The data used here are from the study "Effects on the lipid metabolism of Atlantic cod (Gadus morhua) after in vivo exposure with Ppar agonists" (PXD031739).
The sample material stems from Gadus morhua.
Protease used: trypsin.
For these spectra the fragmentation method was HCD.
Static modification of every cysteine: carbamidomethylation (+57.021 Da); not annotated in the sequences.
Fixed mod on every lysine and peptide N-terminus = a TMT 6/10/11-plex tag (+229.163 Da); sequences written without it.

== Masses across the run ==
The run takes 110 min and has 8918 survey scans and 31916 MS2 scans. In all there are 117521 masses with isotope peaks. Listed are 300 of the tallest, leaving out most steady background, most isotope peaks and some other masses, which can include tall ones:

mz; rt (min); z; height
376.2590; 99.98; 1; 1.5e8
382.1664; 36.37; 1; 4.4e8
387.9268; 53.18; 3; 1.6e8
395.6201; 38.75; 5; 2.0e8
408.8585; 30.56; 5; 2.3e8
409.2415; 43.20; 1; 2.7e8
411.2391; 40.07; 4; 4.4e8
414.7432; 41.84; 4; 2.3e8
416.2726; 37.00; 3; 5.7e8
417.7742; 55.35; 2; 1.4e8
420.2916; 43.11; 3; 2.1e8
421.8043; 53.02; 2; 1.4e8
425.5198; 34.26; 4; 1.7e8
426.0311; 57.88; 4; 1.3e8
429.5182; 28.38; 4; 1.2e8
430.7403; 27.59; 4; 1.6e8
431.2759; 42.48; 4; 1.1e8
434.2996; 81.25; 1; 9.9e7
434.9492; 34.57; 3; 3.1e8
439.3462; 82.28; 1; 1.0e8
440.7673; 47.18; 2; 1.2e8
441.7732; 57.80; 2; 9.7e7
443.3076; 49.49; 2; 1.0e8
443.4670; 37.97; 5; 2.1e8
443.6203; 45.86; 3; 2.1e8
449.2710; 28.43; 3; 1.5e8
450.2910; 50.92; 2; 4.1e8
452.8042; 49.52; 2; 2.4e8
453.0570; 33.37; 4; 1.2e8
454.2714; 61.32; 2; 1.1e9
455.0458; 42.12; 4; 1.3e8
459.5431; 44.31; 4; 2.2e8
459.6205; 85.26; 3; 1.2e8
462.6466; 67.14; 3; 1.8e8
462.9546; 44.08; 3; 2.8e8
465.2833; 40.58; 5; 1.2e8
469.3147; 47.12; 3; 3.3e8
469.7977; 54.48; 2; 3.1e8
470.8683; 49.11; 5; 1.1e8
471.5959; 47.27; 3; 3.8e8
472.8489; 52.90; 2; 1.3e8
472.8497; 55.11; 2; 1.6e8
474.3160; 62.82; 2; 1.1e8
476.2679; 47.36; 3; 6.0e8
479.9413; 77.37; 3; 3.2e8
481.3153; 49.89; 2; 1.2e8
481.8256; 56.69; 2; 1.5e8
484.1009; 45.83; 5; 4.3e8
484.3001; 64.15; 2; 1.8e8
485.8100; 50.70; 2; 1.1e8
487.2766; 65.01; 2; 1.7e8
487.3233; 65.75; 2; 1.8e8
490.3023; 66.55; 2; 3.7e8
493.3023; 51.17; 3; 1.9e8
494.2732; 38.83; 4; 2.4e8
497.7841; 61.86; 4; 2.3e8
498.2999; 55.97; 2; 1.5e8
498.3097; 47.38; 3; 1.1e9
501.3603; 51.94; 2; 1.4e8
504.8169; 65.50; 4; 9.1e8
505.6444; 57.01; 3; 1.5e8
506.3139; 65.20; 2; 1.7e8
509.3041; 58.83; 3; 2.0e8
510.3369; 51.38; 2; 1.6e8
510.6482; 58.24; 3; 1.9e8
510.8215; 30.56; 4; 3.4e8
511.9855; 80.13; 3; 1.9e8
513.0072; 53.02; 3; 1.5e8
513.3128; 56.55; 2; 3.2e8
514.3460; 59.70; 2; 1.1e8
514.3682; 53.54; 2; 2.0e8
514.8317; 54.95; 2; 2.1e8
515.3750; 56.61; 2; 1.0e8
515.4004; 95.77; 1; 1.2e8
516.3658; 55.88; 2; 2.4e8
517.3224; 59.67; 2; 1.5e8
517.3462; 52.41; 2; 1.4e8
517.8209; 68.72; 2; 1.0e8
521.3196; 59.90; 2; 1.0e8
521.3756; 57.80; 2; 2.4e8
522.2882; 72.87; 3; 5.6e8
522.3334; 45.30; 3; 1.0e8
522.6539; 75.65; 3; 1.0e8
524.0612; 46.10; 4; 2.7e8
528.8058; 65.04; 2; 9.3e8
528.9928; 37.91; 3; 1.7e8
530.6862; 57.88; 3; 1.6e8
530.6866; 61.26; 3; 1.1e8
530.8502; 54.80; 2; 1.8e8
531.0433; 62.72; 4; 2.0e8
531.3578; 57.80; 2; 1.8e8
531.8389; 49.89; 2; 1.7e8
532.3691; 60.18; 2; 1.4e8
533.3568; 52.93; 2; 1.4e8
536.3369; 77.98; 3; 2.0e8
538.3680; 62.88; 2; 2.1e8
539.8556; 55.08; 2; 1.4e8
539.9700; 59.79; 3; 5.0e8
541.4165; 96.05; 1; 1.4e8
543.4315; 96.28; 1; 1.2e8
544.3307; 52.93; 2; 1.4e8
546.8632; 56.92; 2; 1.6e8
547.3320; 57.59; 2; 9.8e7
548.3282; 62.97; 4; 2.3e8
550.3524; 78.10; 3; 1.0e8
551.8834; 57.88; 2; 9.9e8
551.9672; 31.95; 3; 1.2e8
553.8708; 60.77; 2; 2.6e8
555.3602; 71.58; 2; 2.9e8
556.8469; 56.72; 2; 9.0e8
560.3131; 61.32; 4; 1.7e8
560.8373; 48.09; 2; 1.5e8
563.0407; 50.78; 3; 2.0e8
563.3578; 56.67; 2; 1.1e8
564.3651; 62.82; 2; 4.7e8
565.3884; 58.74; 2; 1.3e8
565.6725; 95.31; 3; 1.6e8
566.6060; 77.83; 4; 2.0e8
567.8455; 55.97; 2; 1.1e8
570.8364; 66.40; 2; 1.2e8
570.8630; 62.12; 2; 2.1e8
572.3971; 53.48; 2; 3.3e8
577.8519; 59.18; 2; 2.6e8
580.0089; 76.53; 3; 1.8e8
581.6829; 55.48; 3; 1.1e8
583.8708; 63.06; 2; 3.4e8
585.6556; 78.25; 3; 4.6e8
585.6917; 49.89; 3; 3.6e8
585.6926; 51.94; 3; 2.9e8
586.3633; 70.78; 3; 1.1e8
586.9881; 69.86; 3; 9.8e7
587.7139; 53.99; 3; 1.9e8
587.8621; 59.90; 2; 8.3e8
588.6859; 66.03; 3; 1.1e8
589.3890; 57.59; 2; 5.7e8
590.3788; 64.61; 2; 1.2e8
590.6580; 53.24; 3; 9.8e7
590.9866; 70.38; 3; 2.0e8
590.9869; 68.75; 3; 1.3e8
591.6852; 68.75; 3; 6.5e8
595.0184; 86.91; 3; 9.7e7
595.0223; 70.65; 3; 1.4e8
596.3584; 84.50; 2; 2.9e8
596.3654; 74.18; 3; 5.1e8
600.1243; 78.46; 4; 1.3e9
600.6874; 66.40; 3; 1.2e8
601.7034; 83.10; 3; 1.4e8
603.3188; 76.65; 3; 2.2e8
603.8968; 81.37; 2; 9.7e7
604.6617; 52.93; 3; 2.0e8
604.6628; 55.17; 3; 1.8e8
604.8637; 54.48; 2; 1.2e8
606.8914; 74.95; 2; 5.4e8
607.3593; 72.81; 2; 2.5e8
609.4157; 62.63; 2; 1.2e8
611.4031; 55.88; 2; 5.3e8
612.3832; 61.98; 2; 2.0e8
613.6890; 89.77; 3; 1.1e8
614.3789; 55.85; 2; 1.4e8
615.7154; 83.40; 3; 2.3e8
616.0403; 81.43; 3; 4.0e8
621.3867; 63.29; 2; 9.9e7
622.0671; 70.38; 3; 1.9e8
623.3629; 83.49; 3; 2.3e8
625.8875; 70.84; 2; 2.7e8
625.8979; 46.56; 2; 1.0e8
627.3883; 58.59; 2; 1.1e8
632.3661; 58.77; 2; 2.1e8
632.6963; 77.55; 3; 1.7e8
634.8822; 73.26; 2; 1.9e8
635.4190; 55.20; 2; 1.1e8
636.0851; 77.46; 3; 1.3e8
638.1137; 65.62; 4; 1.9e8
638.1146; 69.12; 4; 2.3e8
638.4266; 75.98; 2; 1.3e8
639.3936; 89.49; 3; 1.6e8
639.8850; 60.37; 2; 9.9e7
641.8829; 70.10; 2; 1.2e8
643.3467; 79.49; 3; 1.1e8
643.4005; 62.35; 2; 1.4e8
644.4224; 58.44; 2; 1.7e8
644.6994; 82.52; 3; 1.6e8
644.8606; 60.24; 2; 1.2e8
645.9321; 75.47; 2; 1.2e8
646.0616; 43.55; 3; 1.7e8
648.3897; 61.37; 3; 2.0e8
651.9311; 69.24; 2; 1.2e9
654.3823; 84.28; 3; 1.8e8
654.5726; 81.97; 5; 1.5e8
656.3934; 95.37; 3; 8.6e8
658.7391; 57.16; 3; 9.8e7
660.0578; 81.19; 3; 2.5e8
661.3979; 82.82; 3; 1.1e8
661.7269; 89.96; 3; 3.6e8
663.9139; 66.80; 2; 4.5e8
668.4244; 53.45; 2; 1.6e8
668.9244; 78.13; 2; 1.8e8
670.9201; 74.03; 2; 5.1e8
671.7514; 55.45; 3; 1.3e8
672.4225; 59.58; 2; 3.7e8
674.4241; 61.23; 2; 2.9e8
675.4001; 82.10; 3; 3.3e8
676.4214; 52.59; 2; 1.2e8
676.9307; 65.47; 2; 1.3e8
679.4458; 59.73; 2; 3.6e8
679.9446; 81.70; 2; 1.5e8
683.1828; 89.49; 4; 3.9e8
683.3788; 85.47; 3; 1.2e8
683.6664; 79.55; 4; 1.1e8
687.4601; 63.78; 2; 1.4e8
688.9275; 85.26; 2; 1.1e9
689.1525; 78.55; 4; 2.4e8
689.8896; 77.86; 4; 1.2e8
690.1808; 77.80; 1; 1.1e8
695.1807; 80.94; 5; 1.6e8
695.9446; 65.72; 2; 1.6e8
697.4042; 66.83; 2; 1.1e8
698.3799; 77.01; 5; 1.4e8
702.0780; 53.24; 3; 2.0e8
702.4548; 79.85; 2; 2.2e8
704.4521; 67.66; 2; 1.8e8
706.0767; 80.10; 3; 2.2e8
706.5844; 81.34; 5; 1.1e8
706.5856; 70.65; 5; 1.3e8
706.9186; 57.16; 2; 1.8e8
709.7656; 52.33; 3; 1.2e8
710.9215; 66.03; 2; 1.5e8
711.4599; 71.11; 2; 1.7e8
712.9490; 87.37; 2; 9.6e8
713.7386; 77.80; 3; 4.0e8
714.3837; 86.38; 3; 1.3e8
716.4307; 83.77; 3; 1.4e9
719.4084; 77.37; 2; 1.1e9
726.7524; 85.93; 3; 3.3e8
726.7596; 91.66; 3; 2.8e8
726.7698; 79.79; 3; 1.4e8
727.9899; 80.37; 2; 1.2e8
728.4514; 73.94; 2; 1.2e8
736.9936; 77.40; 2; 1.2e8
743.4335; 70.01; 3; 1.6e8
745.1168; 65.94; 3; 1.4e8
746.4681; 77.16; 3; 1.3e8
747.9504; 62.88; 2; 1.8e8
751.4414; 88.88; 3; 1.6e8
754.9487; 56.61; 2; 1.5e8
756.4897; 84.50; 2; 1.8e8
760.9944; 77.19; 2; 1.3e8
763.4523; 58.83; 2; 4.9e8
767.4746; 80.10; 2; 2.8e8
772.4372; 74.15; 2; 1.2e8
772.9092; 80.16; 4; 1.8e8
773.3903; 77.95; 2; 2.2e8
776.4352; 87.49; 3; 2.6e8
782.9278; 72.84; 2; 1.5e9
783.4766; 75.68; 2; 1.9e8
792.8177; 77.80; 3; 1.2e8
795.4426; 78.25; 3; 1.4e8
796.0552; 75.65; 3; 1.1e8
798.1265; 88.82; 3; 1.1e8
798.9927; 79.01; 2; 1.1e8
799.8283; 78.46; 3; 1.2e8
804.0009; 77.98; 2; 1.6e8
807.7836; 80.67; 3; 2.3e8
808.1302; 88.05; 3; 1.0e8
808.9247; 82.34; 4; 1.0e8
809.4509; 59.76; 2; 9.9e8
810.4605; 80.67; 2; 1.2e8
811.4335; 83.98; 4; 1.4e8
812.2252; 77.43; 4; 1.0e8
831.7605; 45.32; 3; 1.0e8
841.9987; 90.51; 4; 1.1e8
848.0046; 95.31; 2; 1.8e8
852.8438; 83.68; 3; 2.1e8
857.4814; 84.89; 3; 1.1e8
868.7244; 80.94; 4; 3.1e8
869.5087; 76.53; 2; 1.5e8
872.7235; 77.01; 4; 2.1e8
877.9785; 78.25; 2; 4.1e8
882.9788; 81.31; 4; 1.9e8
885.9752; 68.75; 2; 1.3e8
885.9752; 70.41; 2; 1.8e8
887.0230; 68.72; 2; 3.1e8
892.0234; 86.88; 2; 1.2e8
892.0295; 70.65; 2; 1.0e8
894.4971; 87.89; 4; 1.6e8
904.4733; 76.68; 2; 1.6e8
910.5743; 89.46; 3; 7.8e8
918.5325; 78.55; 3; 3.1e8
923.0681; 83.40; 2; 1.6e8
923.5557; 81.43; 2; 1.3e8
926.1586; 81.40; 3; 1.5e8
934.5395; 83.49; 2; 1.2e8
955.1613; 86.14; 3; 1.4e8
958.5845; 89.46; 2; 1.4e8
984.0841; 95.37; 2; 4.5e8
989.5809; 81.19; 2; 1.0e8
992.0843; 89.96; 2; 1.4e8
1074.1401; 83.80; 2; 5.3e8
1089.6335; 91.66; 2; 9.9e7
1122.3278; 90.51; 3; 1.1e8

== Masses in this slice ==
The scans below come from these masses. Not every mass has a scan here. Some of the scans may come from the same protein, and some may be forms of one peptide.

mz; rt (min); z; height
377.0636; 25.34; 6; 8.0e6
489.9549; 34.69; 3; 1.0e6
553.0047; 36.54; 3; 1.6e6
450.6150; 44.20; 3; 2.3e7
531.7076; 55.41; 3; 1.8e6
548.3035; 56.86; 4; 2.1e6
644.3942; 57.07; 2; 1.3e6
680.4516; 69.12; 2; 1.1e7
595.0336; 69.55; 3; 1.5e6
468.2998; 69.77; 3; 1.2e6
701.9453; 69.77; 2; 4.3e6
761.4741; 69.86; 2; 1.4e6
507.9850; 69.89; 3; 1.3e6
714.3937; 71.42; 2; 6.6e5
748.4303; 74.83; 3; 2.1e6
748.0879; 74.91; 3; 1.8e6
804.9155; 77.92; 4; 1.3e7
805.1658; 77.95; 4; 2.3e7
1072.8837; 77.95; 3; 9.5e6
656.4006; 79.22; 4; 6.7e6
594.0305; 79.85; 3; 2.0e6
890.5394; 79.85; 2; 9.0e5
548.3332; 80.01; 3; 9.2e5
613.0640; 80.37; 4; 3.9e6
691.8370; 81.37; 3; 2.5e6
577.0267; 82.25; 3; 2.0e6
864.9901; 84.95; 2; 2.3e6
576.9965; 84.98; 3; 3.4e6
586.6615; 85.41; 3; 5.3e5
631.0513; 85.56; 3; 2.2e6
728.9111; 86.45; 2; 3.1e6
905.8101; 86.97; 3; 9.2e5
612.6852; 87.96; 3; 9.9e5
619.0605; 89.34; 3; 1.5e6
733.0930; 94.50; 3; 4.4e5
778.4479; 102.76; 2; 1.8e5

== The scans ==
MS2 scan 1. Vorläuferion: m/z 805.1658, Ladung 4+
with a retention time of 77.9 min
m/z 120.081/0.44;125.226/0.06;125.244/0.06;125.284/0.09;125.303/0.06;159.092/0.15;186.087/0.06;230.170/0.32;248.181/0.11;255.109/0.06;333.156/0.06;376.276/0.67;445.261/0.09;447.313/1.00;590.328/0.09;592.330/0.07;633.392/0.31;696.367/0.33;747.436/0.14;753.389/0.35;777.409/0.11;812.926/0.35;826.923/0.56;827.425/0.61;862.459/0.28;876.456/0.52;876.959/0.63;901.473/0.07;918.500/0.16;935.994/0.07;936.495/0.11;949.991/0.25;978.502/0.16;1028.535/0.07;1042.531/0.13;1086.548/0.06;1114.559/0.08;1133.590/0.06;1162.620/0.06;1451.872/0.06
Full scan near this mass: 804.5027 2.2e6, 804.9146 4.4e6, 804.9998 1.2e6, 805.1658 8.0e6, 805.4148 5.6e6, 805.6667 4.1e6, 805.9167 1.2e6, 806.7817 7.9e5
Annotated peaks: y2 447.313, y1 376.276, b14 2+ M+1 876.959, b13 2+ M+1 827.425, b13 2+ 826.923, b14 2+ 876.456, imm. F 120.081, b12 2+ 753.389, b11 2+ 696.367, tag ion 230.170, y3 633.392, b15 2+ 949.991, y6 918.500, b16 2+ 978.502, imm. W 159.092, y4 747.436, b17 2+ 1042.531, b6 777.409, b9 2+ 590.328, b3 445.261, b19 2+ 1114.559, b4 592.330, y6-NH3 901.473, internal FGQ 333.156, y9 1133.590, internal GQ 186.087, b9-NH3 1162.620
Best hit: SGAFGQVFRPDNFVFGQSGAGNNWAK isolated at M+1
Confidence: high, 99%
Protein: Tubulin beta-1 chain (Q9YHC3)

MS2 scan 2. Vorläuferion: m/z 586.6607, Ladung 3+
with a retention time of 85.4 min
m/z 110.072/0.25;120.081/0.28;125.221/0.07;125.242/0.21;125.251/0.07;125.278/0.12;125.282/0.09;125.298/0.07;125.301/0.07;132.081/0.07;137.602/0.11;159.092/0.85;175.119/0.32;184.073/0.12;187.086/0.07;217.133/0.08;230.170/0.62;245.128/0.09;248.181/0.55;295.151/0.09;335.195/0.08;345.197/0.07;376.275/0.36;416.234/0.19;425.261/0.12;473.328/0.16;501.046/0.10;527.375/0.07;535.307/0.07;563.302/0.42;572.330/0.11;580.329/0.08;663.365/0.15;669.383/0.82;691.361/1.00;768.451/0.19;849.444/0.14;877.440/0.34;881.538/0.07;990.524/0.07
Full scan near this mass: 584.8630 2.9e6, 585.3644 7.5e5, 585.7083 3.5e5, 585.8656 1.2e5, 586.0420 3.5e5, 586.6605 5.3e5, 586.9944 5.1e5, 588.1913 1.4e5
Annotated peaks: b4 691.361, imm. W 159.092, y5 669.383, tag ion 230.170, b3 563.302, b5 877.440, y1 175.119, imm. F 120.081, imm. H 110.072, b2 416.234, y6 768.451, y10-NH3 2+ 663.365, a5 849.444, y3 425.261, y4 572.330, y2-NH3 295.151, internal PF 245.128, y5 2+ 335.195, internal PF-CO 217.133, b6 990.524, y7 881.538, b1 345.197, a3 535.307
Best hit: DAFQWLVPFLHR
Confidence: high, 99%
Protein: NBAS subunit of NRZ tethering complex (nbas, A0A8C5BII3)

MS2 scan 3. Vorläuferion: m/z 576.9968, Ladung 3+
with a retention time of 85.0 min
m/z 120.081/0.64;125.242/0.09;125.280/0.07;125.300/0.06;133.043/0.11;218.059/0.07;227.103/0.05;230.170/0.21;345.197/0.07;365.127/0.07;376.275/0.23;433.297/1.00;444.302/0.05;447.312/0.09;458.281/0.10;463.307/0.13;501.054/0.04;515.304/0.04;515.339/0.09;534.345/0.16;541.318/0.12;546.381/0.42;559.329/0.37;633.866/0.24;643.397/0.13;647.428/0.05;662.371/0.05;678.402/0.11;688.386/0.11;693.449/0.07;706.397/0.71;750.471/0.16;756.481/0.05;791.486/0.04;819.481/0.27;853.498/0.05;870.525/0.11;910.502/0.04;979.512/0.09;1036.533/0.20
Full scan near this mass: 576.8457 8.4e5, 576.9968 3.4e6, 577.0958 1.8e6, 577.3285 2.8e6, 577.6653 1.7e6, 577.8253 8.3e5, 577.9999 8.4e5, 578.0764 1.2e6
Annotated peaks: y2 433.297, b4 706.397, imm. F 120.081, y3 546.381, b3 559.329, b5 819.481, y1 376.275, tag ion 230.170, b7 1036.533, y5 750.471, b3-H2O 541.318, imm. C(cam) 133.043, b4-H2O 688.386, a4 678.402, b2 458.281, b6 979.512, b1 345.197, internal CGF 365.127, y4 693.449, internal CG 218.059, a5 791.486, y6 910.502
Best hit: DLTFLCGFIGK
Confidence: high, 99%
Protein: Uncharacterized protein (fadd, A0A8C5F8S2)
Likely interfering peptide: TLAQLNPETSLFIIASK, 4+, precursor 576.85. Ions: b2 444.302, y2 463.307, b3 515.339, y3 534.345, b4 643.397, y4 647.428, b5 756.481, b6 870.525

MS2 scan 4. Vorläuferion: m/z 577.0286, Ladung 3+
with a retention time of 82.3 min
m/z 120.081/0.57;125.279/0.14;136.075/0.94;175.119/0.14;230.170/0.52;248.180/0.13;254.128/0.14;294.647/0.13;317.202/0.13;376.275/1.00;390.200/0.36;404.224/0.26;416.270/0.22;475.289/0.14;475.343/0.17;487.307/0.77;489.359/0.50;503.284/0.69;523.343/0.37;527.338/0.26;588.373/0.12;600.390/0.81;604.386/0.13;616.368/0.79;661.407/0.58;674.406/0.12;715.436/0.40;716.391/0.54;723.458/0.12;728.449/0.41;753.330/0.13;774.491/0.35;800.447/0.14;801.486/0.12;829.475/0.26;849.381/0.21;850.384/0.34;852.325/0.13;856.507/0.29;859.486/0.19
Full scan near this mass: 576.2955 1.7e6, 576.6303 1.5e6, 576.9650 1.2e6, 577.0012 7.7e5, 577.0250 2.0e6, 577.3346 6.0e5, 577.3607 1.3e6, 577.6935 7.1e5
Annotated peaks: y1 376.275, b4 600.390, b3 487.307, y4 661.407, tag ion 230.170, y2 489.359, b5 728.449, y5 774.491, b6 856.507, b2 416.270, y3 604.386
Best hit: VSAIQQVLGDLK
Confidence: high, 99%
Protein: Prefoldin subunit 4 (PFDN4, A0A8C5CZH9)

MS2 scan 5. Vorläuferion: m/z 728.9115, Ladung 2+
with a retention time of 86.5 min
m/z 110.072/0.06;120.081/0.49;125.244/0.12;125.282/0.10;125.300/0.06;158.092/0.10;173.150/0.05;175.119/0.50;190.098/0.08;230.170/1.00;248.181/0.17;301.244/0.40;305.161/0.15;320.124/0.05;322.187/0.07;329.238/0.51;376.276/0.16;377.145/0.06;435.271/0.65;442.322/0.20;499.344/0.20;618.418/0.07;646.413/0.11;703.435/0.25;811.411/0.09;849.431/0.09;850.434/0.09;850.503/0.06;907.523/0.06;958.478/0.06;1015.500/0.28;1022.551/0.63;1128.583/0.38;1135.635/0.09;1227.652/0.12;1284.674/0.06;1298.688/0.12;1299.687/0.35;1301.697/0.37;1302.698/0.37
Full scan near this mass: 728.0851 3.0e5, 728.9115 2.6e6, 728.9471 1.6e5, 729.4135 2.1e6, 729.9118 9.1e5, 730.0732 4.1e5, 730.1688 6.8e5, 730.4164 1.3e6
Annotated peaks: tag ion 230.170, y3 435.271, b8 1022.551, b1 329.238, y1 175.119, imm. F 120.081, a1 301.244, y10 1128.583, y9 1015.500, b5 703.435, b3 499.344, b2 442.322, y2-NH3 305.161, b4 646.413, y1-NH3 158.092, y7 811.411, b9 1135.635, a4 618.418, y2 322.187, internal GFGD 377.145, y8 958.478, b6 850.503, b7 907.523, internal FGD 320.124
Best hit: VLGFGFGDIFR
Confidence: high, 99%
Protein: Osteoclast-stimulating factor 1 (CD2AP, A0A8C5AS47)

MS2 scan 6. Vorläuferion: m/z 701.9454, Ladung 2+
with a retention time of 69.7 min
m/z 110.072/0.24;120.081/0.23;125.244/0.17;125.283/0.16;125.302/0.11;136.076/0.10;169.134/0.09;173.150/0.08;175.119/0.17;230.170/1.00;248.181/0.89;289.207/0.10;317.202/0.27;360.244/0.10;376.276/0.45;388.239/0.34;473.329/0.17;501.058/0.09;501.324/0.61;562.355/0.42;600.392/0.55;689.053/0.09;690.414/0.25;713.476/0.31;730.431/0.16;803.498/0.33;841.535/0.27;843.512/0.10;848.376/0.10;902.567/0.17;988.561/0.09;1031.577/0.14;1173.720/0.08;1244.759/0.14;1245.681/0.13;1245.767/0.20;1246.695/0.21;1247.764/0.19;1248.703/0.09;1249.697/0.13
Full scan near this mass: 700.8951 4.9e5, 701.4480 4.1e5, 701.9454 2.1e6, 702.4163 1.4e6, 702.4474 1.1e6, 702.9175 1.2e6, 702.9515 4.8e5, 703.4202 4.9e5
Annotated peaks: tag ion 230.170, b3 501.324, b4 600.392, y1 376.276, y2 562.355, b2 388.239, y4 803.498, b5 713.476, b1 317.202, b6 841.535, y3 690.414, a3 473.329, y5 902.567, a2 360.244, a1 289.207
Best hit: SALVLQWK
Confidence: high, 99%
Protein: Fibronectin type III domain containing 3A (FNDC3A, A0A8C4ZZJ3)
Likely interfering peptide: SVSINLMGVVR, 2+, precursor 702.42. Ions: y1 175.119, b5 730.431, b6 843.512, y9 988.561, b8 1031.577

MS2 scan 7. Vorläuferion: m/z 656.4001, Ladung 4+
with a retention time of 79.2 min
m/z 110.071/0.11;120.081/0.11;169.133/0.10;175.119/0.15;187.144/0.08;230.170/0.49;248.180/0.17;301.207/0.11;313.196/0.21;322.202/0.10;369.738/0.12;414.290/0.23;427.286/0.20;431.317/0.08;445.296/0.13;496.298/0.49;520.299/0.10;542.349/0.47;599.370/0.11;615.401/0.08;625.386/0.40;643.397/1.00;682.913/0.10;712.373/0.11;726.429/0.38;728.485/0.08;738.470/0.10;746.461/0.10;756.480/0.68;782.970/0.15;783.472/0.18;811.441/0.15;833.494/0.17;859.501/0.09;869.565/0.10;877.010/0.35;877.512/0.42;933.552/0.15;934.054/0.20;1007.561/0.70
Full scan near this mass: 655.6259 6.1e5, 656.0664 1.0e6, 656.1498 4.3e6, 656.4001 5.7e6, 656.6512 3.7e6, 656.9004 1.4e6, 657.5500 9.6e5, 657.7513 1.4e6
Annotated peaks: b4 643.397, y9 1007.561, b5 756.480, y4 496.298, tag ion 230.170, b3 542.349, y14 2+ M+1 877.512, b4-H2O 625.386, y11 2+ 726.429, y14 2+ 877.010, b2 414.290, internal SK-H2O 427.286, y15 2+ M+1 934.054, y12 2+ M+1 783.472, y13 2+ 833.494, y12 2+ 782.970, y7 811.441, y1 175.119, y15 2+ 933.552, internal SK 445.296, y6 712.373, imm. H 110.071, b1 301.207, b6 869.565, b5-H2O 738.470, y10 2+ 682.913, a4 615.401, a5 728.485
Best hit: ALQTLLSTISKPVVTDIHAR isolated at M+1
Confidence: high, 99%
Protein: Fibronectin type III domain containing 3A (FNDC3A, A0A8C4ZZJ3)

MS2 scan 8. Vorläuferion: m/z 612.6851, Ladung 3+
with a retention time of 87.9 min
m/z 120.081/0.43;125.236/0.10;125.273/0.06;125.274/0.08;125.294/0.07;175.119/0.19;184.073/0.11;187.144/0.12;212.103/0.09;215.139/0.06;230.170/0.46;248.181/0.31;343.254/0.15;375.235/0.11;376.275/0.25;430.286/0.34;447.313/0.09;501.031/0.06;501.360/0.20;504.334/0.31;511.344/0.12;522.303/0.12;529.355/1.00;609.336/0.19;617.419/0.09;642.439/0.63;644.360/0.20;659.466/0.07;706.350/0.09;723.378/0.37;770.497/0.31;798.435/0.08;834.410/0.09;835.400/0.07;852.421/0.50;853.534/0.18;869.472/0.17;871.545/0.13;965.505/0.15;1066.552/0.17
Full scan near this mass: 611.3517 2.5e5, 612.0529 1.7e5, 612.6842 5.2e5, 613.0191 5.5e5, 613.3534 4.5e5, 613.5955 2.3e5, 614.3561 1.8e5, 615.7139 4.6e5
Annotated peaks: b3 529.355, b4 642.439, y7 852.421, tag ion 230.170, imm. F 120.081, y6 723.378, b2 430.286, b5 770.497, a3 501.360, y1 175.119, y5 609.336, b6-H2O 853.534, y9 1066.552, y8 965.505, b1 343.254, b6 871.545, internal TL-CO 187.144, y4 522.303, b3-H2O 511.344, y3 375.235, y7-H2O 834.410, y6-NH3 706.350, y7-NH3 835.400, internal TL 215.139
Best hit: ISVLQTLENSFSLR
Confidence: high, 99%
Protein: NBAS subunit of NRZ tethering complex (nbas, A0A8C5BII3)

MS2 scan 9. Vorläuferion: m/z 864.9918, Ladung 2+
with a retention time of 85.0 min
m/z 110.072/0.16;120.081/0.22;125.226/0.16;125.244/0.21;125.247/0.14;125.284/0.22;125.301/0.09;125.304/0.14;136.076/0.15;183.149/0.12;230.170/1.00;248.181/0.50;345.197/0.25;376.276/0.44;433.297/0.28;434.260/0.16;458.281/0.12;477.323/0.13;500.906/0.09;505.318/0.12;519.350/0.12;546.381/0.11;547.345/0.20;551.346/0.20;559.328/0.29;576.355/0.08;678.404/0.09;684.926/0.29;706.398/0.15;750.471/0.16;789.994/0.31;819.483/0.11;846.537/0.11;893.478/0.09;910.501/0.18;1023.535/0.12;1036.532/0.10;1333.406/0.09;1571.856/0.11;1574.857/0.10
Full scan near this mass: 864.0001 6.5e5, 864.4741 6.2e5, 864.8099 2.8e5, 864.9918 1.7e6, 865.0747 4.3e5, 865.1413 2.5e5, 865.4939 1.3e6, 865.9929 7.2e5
The same neutral mass as scan 3, at another charge and at about the same time. Shared peaks include scan 3's b4, b5, b7, y1, y2, y3, y5 and y6.
Annotated peaks: tag ion 230.170, y1 376.276, b3 559.328, y2 433.297, b1 345.197, imm. F 120.081, y6 910.501, y5 750.471, b4 706.398, b2 458.281, y3 546.381, b5 819.483, b7 1036.532, y6-NH3 893.478, a4 678.404
Best hit: DLTFLCGFIGK
Confidence: high, 99%
Protein: Uncharacterized protein (fadd, A0A8C5F8S2)

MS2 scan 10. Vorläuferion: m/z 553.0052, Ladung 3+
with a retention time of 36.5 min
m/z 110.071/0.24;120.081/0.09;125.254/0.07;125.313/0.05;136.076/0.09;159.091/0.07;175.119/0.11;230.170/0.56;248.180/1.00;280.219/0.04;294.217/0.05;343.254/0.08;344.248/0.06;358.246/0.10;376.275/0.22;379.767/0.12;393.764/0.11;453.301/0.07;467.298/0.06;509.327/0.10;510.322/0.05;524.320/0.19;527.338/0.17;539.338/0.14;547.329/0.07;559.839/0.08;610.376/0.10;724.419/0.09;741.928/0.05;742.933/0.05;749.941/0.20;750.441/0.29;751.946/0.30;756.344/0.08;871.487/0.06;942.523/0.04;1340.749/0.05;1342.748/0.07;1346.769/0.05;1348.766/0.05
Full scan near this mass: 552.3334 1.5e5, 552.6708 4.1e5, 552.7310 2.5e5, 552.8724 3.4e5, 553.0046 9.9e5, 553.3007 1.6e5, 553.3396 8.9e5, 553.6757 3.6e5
Annotated peaks: tag ion 230.170, y1 376.275, b5 2+ 524.320, y2 539.338, b3 2+ 393.764, y3 610.376, b2 2+ 358.246, imm. F 120.081, y4 724.419, imm. Y 136.076, b6 2+ 559.839, parent-NH3 3+ 547.329, y5 871.487, b4 2+ 467.298, b1 2+ 294.217, y6 942.523
Best hit: KQAFNAYK
Confidence: high, 99%
Protein: Pre-mRNA-processing factor 40 homolog A (PRPF40A, A0A8C5B4C9)

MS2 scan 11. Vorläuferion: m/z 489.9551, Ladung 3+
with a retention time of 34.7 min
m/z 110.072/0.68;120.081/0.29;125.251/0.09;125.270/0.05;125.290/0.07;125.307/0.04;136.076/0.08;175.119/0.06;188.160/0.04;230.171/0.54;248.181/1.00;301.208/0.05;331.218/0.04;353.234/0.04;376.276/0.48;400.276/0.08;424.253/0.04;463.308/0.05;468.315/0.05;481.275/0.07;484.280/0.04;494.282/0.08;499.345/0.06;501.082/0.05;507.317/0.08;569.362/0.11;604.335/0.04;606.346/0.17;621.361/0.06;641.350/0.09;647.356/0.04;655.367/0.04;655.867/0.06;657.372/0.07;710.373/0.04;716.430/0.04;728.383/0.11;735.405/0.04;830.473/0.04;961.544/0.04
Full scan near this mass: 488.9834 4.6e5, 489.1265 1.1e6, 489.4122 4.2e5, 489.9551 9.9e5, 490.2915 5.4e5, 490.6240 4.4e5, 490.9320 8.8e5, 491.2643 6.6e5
Annotated peaks: tag ion 230.171, y1 376.276, imm. F 120.081, b3-NH3 569.362, y2 507.317, b6 2+ 481.275, y3 621.361, b2-NH3 468.315, parent-NH3 3+ 484.280, b4-NH3 716.430, y3-NH3 604.335, b5-NH3 830.473, b6 961.544, b5 2+ 424.253, y4 735.405
Best hit: RVTFNNMK
Confidence: medium, 80%
Protein: Sulfotransferase (A0A8C5C2G4), if the peptide is right

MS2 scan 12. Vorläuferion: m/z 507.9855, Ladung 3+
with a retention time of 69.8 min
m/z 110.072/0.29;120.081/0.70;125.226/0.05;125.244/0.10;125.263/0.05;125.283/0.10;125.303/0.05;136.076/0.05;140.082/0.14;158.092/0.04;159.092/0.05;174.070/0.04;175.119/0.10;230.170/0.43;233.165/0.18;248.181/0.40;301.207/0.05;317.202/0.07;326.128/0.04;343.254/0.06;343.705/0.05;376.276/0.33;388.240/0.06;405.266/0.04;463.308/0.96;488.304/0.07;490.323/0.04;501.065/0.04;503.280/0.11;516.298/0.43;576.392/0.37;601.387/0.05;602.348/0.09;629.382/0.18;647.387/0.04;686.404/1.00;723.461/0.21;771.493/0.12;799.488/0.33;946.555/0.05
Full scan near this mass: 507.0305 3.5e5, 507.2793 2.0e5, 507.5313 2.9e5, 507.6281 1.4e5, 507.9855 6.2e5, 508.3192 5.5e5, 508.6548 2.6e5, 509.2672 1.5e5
Annotated peaks: b5 686.404, y2 463.308, imm. F 120.081, tag ion 230.170, b3 516.298, y3 576.392, y1 376.276, b6 799.488, y4 723.461, b4 629.382, a6 771.493, a3 488.304, b2 388.240, b7 946.555, a4 601.387, b1 301.207
Best hit: ASQLGIFISK
Confidence: high, 99%
Protein: PDZ domain-containing protein 11 (PDZD11, A0A8C4Z0N8)

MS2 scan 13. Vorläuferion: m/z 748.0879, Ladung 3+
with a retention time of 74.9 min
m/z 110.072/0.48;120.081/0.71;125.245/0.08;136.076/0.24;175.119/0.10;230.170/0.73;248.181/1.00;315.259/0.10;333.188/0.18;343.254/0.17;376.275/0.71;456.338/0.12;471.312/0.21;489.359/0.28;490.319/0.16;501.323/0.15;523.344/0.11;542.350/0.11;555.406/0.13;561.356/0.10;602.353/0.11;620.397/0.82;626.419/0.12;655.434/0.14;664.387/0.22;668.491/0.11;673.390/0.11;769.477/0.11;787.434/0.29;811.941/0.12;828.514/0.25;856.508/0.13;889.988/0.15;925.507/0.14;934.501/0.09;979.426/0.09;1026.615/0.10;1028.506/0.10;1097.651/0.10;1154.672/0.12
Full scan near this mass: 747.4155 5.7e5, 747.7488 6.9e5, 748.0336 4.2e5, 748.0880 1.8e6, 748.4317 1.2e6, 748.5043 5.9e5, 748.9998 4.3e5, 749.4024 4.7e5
Annotated peaks: y3 620.397, tag ion 230.170, imm. F 120.081, y1 376.275, imm. H 110.072, a6 828.514, b2 471.312, b1 343.254, b4 655.434, b6 856.508, b14 2+ 811.941, b10 1154.672, y2 523.344, b3 542.350, b5 769.477, b9 1097.651, b8 1026.615, a1 315.259
Best hit: IQALNSLGAGPFSHPFK
Confidence: fairly high, 90%
Protein: Fibronectin type III domain containing 3A (FNDC3A, A0A8C4ZZJ3)

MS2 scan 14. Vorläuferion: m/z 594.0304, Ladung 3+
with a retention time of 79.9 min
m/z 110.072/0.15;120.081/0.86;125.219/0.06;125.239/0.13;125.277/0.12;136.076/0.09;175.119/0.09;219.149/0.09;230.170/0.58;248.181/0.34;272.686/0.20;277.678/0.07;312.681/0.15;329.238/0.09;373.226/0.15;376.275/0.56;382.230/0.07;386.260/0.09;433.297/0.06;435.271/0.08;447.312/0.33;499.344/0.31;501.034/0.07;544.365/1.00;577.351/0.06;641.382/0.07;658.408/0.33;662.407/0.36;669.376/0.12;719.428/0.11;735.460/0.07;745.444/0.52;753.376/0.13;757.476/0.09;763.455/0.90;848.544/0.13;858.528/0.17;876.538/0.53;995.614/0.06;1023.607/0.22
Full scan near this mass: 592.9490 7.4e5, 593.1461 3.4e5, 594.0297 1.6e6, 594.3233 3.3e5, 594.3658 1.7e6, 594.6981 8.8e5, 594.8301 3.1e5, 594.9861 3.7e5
Annotated peaks: y3 544.365, b5 763.455, imm. F 120.081, tag ion 230.170, y1 376.275, b6 876.538, b5-H2O 745.444, b4 662.407, y4 658.408, y2 447.312, b3 499.344, b7 1023.607, y3 2+ 272.686, b6-H2O 858.528, a6 848.544, imm. Y 136.076, b2 386.260, b1 329.238, y5 757.476, a5 735.460, a7 995.614
Best hit: VGLYTIFVNPAK
Confidence: high, 99%
Protein: DDB1- and CUL4-associated factor 8 (A0A8C5A6B4)

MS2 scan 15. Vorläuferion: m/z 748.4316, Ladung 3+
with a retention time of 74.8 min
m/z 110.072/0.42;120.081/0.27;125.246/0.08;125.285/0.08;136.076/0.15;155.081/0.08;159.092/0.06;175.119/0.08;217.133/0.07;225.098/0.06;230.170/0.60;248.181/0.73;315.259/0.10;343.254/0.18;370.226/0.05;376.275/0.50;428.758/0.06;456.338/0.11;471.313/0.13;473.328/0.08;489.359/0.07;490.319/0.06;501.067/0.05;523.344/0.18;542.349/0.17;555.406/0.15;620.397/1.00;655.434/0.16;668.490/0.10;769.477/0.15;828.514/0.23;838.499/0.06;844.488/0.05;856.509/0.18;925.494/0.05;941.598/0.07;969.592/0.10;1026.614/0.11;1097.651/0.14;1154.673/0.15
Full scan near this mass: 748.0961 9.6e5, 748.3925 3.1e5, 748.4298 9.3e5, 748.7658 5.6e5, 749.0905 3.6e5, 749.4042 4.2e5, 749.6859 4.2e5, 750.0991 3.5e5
Annotated peaks: y3 620.397, tag ion 230.170, y1 376.275, imm. H 110.072, imm. F 120.081, a6 828.514, b6 856.509, y2 523.344, b1 343.254, b3 542.349, b4 655.434, b10 1154.673, b5 769.477, b9 1097.651, b2 471.313, b8 1026.614, b7 969.592, a1 315.259, internal GP 155.081, a7 941.598, b6-H2O 838.499, internal SH 225.098, y5 844.488, b16-NH3 2+ 925.494
Best hit: IQALNSLGAGPFSHPFK isolated at M+1
Confidence: high, 99%
Protein: Fibronectin type III domain containing 3A (FNDC3A, A0A8C4ZZJ3)

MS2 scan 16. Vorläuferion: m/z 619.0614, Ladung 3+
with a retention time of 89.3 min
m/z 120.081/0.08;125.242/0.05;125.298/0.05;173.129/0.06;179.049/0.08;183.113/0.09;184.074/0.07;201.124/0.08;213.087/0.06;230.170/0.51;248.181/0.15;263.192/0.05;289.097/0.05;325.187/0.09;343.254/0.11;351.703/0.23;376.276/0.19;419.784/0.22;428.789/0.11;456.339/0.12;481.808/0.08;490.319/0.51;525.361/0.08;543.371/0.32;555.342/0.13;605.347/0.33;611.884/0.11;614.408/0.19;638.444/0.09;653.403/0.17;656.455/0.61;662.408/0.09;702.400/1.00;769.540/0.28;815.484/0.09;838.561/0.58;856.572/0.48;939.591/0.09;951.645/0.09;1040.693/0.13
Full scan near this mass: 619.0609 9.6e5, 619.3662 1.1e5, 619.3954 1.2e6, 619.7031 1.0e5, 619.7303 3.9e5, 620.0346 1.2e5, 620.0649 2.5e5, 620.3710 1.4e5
Annotated peaks: y4 702.400, b4 656.455, b6-H2O 838.561, tag ion 230.170, y2 490.319, b6 856.572, y3 605.347, b3 543.371, b5 769.540, y4 2+ 351.703, y1 376.276, b8 1040.693, b2 456.339, b1 343.254, b7-H2O 951.645, b4-H2O 638.444, internal LS-H2O 183.113, y5 815.484, b3-H2O 525.361, internal LS 201.124, internal PD 213.087, internal LS-CO 173.129
Best hit: LLSLISIALPDNK
Confidence: high, 99%
Protein: E3 ubiquitin-protein ligase HUWE1 (HUWE1, A0A8C5BHZ0)

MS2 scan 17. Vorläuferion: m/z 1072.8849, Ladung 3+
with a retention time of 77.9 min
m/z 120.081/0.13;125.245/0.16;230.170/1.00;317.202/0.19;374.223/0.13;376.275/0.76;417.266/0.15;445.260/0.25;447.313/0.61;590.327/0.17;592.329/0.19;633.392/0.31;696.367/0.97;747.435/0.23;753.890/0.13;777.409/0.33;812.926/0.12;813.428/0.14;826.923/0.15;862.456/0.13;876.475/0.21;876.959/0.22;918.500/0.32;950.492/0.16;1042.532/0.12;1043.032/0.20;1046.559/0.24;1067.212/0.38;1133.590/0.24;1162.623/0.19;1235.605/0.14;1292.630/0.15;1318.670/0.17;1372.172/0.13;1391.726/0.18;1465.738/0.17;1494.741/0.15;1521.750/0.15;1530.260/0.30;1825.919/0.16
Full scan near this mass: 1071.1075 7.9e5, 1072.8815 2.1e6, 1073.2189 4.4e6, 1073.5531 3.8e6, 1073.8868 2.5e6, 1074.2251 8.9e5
Annotated peaks: tag ion 230.170, b11 2+ 696.367, y1 376.275, y2 447.313, parent-NH3 3+ 1067.212, b6 777.409, y6 918.500, y3 633.392, b3 445.260, y9 1133.590, y8 1046.559, y4 747.435, b7 876.475, b17 2+ M+1 1043.032, b1 317.202, b9-NH3 1162.623, b4 592.329, b11 1391.726, b9 2+ 590.327, y12 1465.738, y11 1318.670, y15 1825.919, a3 417.266, b13 2+ 826.923, b23 2+ 1292.630, b22 2+ 1235.605, imm. F 120.081, b2 374.223, b17 2+ 1042.532
Best hit: SGAFGQVFRPDNFVFGQSGAGNNWAK
Confidence: high, 99%
Protein: Tubulin beta-1 chain (Q9YHC3)

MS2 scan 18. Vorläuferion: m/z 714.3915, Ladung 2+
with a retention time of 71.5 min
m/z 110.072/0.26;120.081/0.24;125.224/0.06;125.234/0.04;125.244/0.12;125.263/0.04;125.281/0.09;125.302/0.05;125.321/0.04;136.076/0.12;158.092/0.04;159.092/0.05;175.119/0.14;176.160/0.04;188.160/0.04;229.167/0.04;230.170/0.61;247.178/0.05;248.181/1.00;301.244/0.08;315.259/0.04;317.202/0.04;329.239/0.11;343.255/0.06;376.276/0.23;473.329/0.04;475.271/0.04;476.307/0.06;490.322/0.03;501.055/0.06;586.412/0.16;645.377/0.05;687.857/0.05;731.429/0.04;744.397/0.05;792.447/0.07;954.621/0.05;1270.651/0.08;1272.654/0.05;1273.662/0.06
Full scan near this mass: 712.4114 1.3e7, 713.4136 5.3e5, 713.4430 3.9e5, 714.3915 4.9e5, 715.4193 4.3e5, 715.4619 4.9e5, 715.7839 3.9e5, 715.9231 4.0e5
Annotated peaks: tag ion 230.170, imm. F 120.081, y1 175.119, b6 792.447, b5 645.377, y1-NH3 158.092, b1 317.202, b3 475.271
Best hit: SSALGFFTGVGR
Confidence: medium, 70%
Protein: Major facilitator superfamily (MFS) profile domain-containing protein (sv2, A0A8C4ZCM6), if the peptide is right

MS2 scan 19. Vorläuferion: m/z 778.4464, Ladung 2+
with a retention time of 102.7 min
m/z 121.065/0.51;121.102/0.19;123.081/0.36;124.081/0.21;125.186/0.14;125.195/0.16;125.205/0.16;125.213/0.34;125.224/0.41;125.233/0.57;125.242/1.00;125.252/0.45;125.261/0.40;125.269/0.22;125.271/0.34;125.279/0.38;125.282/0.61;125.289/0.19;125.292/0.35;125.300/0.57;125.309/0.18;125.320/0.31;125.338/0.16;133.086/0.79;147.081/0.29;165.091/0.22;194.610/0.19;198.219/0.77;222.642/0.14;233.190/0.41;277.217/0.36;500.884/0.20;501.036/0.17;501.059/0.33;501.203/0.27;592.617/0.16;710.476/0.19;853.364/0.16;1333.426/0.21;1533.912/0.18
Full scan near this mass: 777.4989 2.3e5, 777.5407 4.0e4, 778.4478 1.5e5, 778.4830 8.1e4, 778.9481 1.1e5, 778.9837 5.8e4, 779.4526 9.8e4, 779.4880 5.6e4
Annotated peaks: -
Best hit: not identified

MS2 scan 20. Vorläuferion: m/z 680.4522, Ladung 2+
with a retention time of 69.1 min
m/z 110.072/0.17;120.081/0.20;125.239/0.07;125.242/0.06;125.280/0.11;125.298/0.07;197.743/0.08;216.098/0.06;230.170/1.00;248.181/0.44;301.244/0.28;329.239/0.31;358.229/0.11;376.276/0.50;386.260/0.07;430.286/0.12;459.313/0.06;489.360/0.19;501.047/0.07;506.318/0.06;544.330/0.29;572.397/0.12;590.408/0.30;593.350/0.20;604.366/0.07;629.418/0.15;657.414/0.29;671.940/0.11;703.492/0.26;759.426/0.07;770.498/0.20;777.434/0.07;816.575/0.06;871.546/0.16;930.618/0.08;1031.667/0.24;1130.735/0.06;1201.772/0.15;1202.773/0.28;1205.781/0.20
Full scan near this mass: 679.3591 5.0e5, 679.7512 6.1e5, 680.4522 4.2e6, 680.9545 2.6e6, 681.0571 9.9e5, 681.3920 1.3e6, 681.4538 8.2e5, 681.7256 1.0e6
Annotated peaks: tag ion 230.170, y1 376.276, b1 329.239, y3 590.408, b3 544.330, b4 657.414, a1 301.244, y4 703.492, y7 1031.667, b5 770.498, y2 489.360, b6 871.546, a4 629.418, b2 430.286, y3-H2O 572.397, parent-NH3 2+ 671.940, y6 930.618, y5 816.575, internal TN 216.098
Best hit: VTNILTLK
Confidence: high, 99%
Protein: Polypyrimidine tract-binding protein 2-like (LOC115537294, A0A8C5CS40)

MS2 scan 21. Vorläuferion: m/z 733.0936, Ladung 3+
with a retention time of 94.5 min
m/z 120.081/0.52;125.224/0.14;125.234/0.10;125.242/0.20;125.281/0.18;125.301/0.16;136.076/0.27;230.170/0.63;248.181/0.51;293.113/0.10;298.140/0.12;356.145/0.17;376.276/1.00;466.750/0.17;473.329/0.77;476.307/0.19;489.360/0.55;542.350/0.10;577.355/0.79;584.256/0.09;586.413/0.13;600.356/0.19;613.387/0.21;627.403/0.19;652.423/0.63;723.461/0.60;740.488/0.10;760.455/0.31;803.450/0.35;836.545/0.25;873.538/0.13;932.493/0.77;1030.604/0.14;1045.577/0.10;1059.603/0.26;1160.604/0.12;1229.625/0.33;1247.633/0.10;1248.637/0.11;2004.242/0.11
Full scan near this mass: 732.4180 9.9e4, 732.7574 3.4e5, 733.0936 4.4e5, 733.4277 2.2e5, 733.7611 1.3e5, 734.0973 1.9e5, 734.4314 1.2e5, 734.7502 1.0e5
Annotated peaks: y1 376.276, y2 473.329, tag ion 230.170, imm. F 120.081, b5 760.455, imm. Y 136.076, b8 1059.603, b4 613.387, y3 586.413, b6 873.538, b3 542.350
Best hit: QLAAFLEGFYEIIPK
Confidence: high, 98%
Protein: E3 ubiquitin-protein ligase HUWE1 (HUWE1, A0A8C5BHZ0)
Likely interfering peptide: FVTPEELDSLIAYLK, 3+, precursor 732.76. Ions: b2 476.307, y2 489.360, b3 577.355, y3 652.423, y4 723.461, b5 803.450, y5 836.545, b6 932.493, b7 1045.577, b8 1160.604, b9 1247.633

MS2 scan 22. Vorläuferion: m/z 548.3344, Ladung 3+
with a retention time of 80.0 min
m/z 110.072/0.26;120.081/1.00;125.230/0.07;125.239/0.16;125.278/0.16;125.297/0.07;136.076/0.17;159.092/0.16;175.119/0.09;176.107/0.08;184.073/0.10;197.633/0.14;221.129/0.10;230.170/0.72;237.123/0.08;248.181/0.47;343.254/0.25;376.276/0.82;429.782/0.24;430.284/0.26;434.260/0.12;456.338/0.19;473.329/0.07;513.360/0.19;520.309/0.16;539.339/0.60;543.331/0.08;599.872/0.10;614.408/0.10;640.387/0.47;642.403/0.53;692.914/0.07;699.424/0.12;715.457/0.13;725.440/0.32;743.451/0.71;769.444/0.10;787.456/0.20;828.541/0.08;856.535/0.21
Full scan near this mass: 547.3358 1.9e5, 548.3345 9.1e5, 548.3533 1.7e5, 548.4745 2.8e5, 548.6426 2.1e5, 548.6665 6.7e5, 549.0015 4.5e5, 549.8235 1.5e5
Annotated peaks: imm. F 120.081, y1 376.276, tag ion 230.170, b5 743.451, y2 539.339, b4 642.403, y3 640.387, b5-H2O 725.440, b1 343.254, b6 856.535, y4 787.456, b2 456.338, b3 513.360, imm. Y 136.076, a5 715.457, y4-H2O 769.444, a4 614.408, a6 828.541
Best hit: LLGETLFTYK
Confidence: high, 99%
Protein: Sulfotransferase (A0A8C5C2G4)

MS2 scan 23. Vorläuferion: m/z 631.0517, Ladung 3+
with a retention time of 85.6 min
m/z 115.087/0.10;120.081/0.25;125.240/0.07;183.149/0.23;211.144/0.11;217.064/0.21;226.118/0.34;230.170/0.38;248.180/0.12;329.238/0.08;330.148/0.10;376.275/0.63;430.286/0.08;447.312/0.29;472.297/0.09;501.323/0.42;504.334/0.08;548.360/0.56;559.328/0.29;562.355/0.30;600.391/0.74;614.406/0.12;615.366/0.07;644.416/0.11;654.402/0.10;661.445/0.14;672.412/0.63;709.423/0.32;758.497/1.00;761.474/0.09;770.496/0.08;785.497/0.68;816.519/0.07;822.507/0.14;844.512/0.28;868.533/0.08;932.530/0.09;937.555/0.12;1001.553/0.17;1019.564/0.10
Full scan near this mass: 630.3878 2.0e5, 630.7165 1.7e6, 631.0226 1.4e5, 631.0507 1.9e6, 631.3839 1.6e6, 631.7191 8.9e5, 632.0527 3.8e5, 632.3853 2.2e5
Annotated peaks: b4 600.391, y1 376.275, b3 501.323, tag ion 230.170, y3 709.423, y2 562.355, b6 844.512, imm. F 120.081, y4 822.507, b1 329.238, b2 430.286, a6 816.519
Best hit: VTAVPFPQIFWK
Confidence: fairly high, 90%
Protein: Palladin, cytoskeletal associated protein (A0A8C5FCA2)
Likely interfering peptide: IESILM[+15.9949]SLPLTAK, 3+, precursor 630.72. Ions: y2 447.312, b2 472.297, y3 548.360, b3 559.328, y4 661.445, b4 672.412, y5 758.497, b5 785.497, b6 932.530, b7 1019.564

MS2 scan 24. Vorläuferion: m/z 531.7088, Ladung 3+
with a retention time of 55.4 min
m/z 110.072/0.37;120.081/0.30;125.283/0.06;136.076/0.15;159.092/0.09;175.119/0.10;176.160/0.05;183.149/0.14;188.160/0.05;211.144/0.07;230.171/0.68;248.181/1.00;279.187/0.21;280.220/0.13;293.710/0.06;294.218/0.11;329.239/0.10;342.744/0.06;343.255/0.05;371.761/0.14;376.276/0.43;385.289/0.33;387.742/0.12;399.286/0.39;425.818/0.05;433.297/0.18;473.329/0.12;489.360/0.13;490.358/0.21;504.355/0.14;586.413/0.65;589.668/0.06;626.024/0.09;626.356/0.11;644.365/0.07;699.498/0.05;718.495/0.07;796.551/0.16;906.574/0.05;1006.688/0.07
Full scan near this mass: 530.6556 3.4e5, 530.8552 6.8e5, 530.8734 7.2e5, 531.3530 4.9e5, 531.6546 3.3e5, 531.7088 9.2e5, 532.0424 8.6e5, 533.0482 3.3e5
Annotated peaks: tag ion 230.171, y3 586.413, y1 376.276, b3 2+ 399.286, y5 796.551, b5 2+ 504.355, y2 489.360, b1 2+ 294.218, y7 1006.688, b2 2+ 342.744, y3 2+ 293.710, y4 699.498
Best hit: KPLPLPLK
Confidence: high, 99%
Protein: Osteoclast-stimulating factor 1 (CD2AP, A0A8C5AS47)

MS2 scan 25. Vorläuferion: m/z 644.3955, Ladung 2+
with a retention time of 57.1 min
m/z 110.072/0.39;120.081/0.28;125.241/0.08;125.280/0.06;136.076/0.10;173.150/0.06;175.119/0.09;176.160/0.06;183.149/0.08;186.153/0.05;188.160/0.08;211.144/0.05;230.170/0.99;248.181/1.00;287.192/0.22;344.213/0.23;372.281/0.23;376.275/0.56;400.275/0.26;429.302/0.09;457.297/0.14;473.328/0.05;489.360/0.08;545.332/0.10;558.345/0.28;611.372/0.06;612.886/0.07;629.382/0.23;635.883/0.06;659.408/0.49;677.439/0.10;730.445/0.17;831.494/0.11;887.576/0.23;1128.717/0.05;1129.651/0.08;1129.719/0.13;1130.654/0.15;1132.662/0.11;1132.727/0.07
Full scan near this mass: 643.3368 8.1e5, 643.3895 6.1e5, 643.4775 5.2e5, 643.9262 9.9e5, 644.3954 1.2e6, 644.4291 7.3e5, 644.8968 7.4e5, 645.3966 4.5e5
Annotated peaks: tag ion 230.170, y1 376.275, y3 659.408, b3 558.345, b4 629.382, b1 344.213, y4 730.445, b2 457.297, y5 831.494, y2-NH3 545.332, a2 429.302, b4-H2O 611.372, parent-NH3 2+ 635.883
Best hit: NLTAPWK
Confidence: high, 98%
Protein: Coronin (CORO2A, A0A8C5AQ79)

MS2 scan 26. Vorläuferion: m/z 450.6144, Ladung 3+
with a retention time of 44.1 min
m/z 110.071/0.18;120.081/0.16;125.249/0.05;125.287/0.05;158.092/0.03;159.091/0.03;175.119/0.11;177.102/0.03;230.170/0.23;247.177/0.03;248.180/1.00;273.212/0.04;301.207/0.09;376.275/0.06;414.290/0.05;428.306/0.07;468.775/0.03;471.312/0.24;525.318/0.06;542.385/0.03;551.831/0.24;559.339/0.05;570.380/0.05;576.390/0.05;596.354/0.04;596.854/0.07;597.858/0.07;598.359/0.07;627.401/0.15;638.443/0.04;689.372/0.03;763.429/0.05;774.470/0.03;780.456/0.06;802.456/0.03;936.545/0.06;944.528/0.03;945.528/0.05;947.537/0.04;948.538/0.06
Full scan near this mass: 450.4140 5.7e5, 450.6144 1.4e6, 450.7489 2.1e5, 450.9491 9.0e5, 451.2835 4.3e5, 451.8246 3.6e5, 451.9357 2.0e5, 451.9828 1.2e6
Annotated peaks: b3 471.312, tag ion 230.170, b1 301.207, y1 376.275, y7 936.545, y8 2+ 525.318, b2 414.290, a1 273.212, b5 689.372, y7 2+ 468.775
Best hit: AIGM[+15.9949]AAITK
Confidence: very low, 30%
Protein: phosphatidate phosphatase (LOC115557131, A0A8C5FBV8), if the peptide is right

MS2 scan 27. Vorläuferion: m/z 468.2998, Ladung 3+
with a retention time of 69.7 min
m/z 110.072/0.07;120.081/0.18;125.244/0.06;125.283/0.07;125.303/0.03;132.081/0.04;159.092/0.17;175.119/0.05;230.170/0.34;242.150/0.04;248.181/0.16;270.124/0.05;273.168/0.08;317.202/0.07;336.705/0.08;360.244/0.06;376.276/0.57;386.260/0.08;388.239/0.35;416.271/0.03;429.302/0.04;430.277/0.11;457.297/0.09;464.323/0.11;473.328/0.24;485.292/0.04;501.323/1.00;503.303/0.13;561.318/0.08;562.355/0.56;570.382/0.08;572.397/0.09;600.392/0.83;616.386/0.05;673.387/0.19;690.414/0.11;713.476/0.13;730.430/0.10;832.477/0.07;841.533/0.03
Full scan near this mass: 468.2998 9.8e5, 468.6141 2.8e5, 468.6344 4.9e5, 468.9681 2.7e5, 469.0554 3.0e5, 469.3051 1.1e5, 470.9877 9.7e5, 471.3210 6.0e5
Same neutral mass as scan 6, at another charge and at about the same time. The peaks in common include scan 6's b2, b3, b4, b5, b6, y1, y2 and y3.
Annotated peaks: b3 501.323, b4 600.392, y1 376.276, y2 562.355, b2 388.239, tag ion 230.170, a3 473.328, y3-NH3 673.387, imm. W 159.092, b5 713.476, y3 690.414, a4 572.397, y2-NH3 2+ 273.168, b1 317.202, a2 360.244, internal LQ 242.150, b6 841.533
Best hit: SALVLQWK
Confidence: high, 99%
Protein: Fibronectin type III domain containing 3A (FNDC3A, A0A8C4ZZJ3)

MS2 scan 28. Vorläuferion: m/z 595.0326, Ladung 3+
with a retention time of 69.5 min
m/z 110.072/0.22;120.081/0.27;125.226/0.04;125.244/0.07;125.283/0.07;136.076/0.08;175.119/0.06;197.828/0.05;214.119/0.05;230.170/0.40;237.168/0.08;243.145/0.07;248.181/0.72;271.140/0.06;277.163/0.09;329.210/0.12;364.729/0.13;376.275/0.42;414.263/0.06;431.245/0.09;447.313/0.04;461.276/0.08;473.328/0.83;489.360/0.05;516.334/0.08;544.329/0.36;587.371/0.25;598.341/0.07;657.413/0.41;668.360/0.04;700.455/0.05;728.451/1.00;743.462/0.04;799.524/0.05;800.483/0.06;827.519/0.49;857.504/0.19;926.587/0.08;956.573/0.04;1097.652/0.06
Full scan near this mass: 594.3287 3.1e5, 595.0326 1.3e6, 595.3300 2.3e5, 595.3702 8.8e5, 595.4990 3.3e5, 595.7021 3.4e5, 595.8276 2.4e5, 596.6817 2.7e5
Annotated peaks: b5 728.451, y2 473.328, b6 827.519, y1 376.275, b4 657.413, tag ion 230.170, b3 544.329, y3 587.371, y7 857.504, b2 431.245, b7 926.587, y2 2+ 237.168, a3 516.334, internal GVN 271.140, b10 1097.652, y6 800.483, internal VN 214.119, a6 799.524, a5 700.455, y8 956.573, y5 743.462
Best hit: SNLLAVVGGGVNPK
Confidence: high, 99%
Protein: WD repeat domain phosphoinositide-interacting protein 4 (wdr45, A0A8C4ZMW5)

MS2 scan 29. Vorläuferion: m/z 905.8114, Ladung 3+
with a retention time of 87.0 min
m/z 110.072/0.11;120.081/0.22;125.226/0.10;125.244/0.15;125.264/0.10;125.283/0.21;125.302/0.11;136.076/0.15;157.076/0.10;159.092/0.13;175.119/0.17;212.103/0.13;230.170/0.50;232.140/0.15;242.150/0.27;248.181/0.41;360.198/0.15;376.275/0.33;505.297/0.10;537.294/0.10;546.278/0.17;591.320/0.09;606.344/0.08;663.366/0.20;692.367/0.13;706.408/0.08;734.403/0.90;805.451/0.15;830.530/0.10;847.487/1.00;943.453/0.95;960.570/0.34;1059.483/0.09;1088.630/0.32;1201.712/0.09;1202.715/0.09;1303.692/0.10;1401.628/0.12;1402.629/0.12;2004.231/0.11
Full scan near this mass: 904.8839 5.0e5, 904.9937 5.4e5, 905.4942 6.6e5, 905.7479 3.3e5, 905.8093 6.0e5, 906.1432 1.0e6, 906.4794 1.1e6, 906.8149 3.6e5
Annotated peaks: b6 847.487, y7 943.453, b5 734.403, tag ion 230.170, b7 960.570, b8 1088.630, internal IQ 242.150, imm. F 120.081, b4 663.366, y1 175.119, y4 546.278, y2 232.140, y3 360.198, imm. W 159.092, internal PN 212.103, y11 M+1 1402.629, y11 1401.628, b2 505.297, b9 M+1 1202.715, b9 1201.712, a5 706.408, b3 606.344
Best hit: FQTGAIIQIINTQDPNWWQGR
Confidence: high, 99%
Protein: 55 kDa erythrocyte membrane protein (mpp1, A0A8C5CHQ8)

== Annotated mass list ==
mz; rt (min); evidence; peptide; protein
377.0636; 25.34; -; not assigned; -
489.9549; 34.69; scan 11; RVTFNNMK (uncertain); Sulfotransferase (A0A8C5C2G4), if the peptide is right
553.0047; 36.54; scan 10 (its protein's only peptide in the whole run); KQAFNAYK; PRPF40A (rests on one peptide)
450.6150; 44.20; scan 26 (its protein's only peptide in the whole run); AIGM[+15.9949]AAITK (only a guess); phosphatidate phosphatase (A0A8C5FBV8), if the peptide is right (rests on one peptide)
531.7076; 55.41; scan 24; KPLPLPLK; CD2AP
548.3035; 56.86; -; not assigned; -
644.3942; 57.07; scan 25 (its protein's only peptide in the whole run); NLTAPWK; CORO2A (rests on one peptide)
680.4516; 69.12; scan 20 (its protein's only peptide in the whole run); VTNILTLK; Polypyrimidine tract-binding protein 2-like (A0A8C5CS40) (rests on one peptide)
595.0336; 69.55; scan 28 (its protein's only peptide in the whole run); SNLLAVVGGGVNPK; wdr45 (rests on one peptide)
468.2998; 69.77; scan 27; SALVLQWK; FNDC3A
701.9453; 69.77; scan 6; SALVLQWK; FNDC3A
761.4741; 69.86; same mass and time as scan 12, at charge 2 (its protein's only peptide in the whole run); ASQLGIFISK; PDZD11 (rests on one peptide)
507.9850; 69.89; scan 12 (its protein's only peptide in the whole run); ASQLGIFISK; PDZD11 (rests on one peptide)
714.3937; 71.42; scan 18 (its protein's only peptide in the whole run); SSALGFFTGVGR (uncertain); sv2, if the peptide is right (rests on one peptide)
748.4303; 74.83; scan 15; IQALNSLGAGPFSHPFK isolated at M+1; FNDC3A
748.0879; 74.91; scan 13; IQALNSLGAGPFSHPFK; FNDC3A
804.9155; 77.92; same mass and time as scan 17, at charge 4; SGAFGQVFRPDNFVFGQSGAGNNWAK; Tubulin beta-1 chain (Q9YHC3)
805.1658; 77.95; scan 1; SGAFGQVFRPDNFVFGQSGAGNNWAK isolated at M+1; Tubulin beta-1 chain (Q9YHC3)
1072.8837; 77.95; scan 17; SGAFGQVFRPDNFVFGQSGAGNNWAK; Tubulin beta-1 chain (Q9YHC3)
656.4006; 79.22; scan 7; ALQTLLSTISKPVVTDIHAR isolated at M+1; FNDC3A
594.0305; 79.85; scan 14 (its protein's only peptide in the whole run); VGLYTIFVNPAK; DDB1- and CUL4-associated factor 8 (A0A8C5A6B4) (rests on one peptide)
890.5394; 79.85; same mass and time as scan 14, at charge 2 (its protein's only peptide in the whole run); VGLYTIFVNPAK; DDB1- and CUL4-associated factor 8 (A0A8C5A6B4) (rests on one peptide)
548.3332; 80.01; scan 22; LLGETLFTYK; Sulfotransferase (A0A8C5C2G4)
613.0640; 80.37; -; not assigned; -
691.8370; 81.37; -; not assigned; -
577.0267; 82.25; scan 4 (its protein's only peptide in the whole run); VSAIQQVLGDLK; PFDN4 (rests on one peptide)
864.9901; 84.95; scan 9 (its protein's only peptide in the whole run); DLTFLCGFIGK; fadd (rests on one peptide)
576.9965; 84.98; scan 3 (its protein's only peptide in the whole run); DLTFLCGFIGK; fadd (rests on one peptide)
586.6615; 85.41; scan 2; DAFQWLVPFLHR; nbas
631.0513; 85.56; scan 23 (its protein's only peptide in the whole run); VTAVPFPQIFWK; Palladin, cytoskeletal associated protein (A0A8C5FCA2) (rests on one peptide)
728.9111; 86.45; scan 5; VLGFGFGDIFR; CD2AP
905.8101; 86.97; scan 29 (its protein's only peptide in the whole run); FQTGAIIQIINTQDPNWWQGR; mpp1 (rests on one peptide)
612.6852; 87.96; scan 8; ISVLQTLENSFSLR; nbas
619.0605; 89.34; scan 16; LLSLISIALPDNK; HUWE1
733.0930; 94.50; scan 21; QLAAFLEGFYEIIPK; HUWE1
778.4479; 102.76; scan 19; not assigned; -

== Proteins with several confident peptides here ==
- Scans 2 and 8: 2 peptides of NBAS subunit of NRZ tethering complex (nbas, A0A8C5BII3). These scans cover residues 927-938 and 2110-2123 of its 2374 residues.
- Scans 5 and 24: 2 peptides of Osteoclast-stimulating factor 1 (CD2AP, A0A8C5AS47). These scans cover residues 193-203 and 388-395 of its 646 residues.
- Scans 6, 7, 13, 15 and 27: 3 peptides of Fibronectin type III domain containing 3A (FNDC3A, A0A8C4ZZJ3). These scans cover residues 358-377, 486-493 and 1054-1070 of its 1333 residues.
- Scans 16 and 21: 2 peptides of E3 ubiquitin-protein ligase HUWE1 (HUWE1, A0A8C5BHZ0). These scans cover residues 3388-3400 and 4101-4115 of its 4253 residues.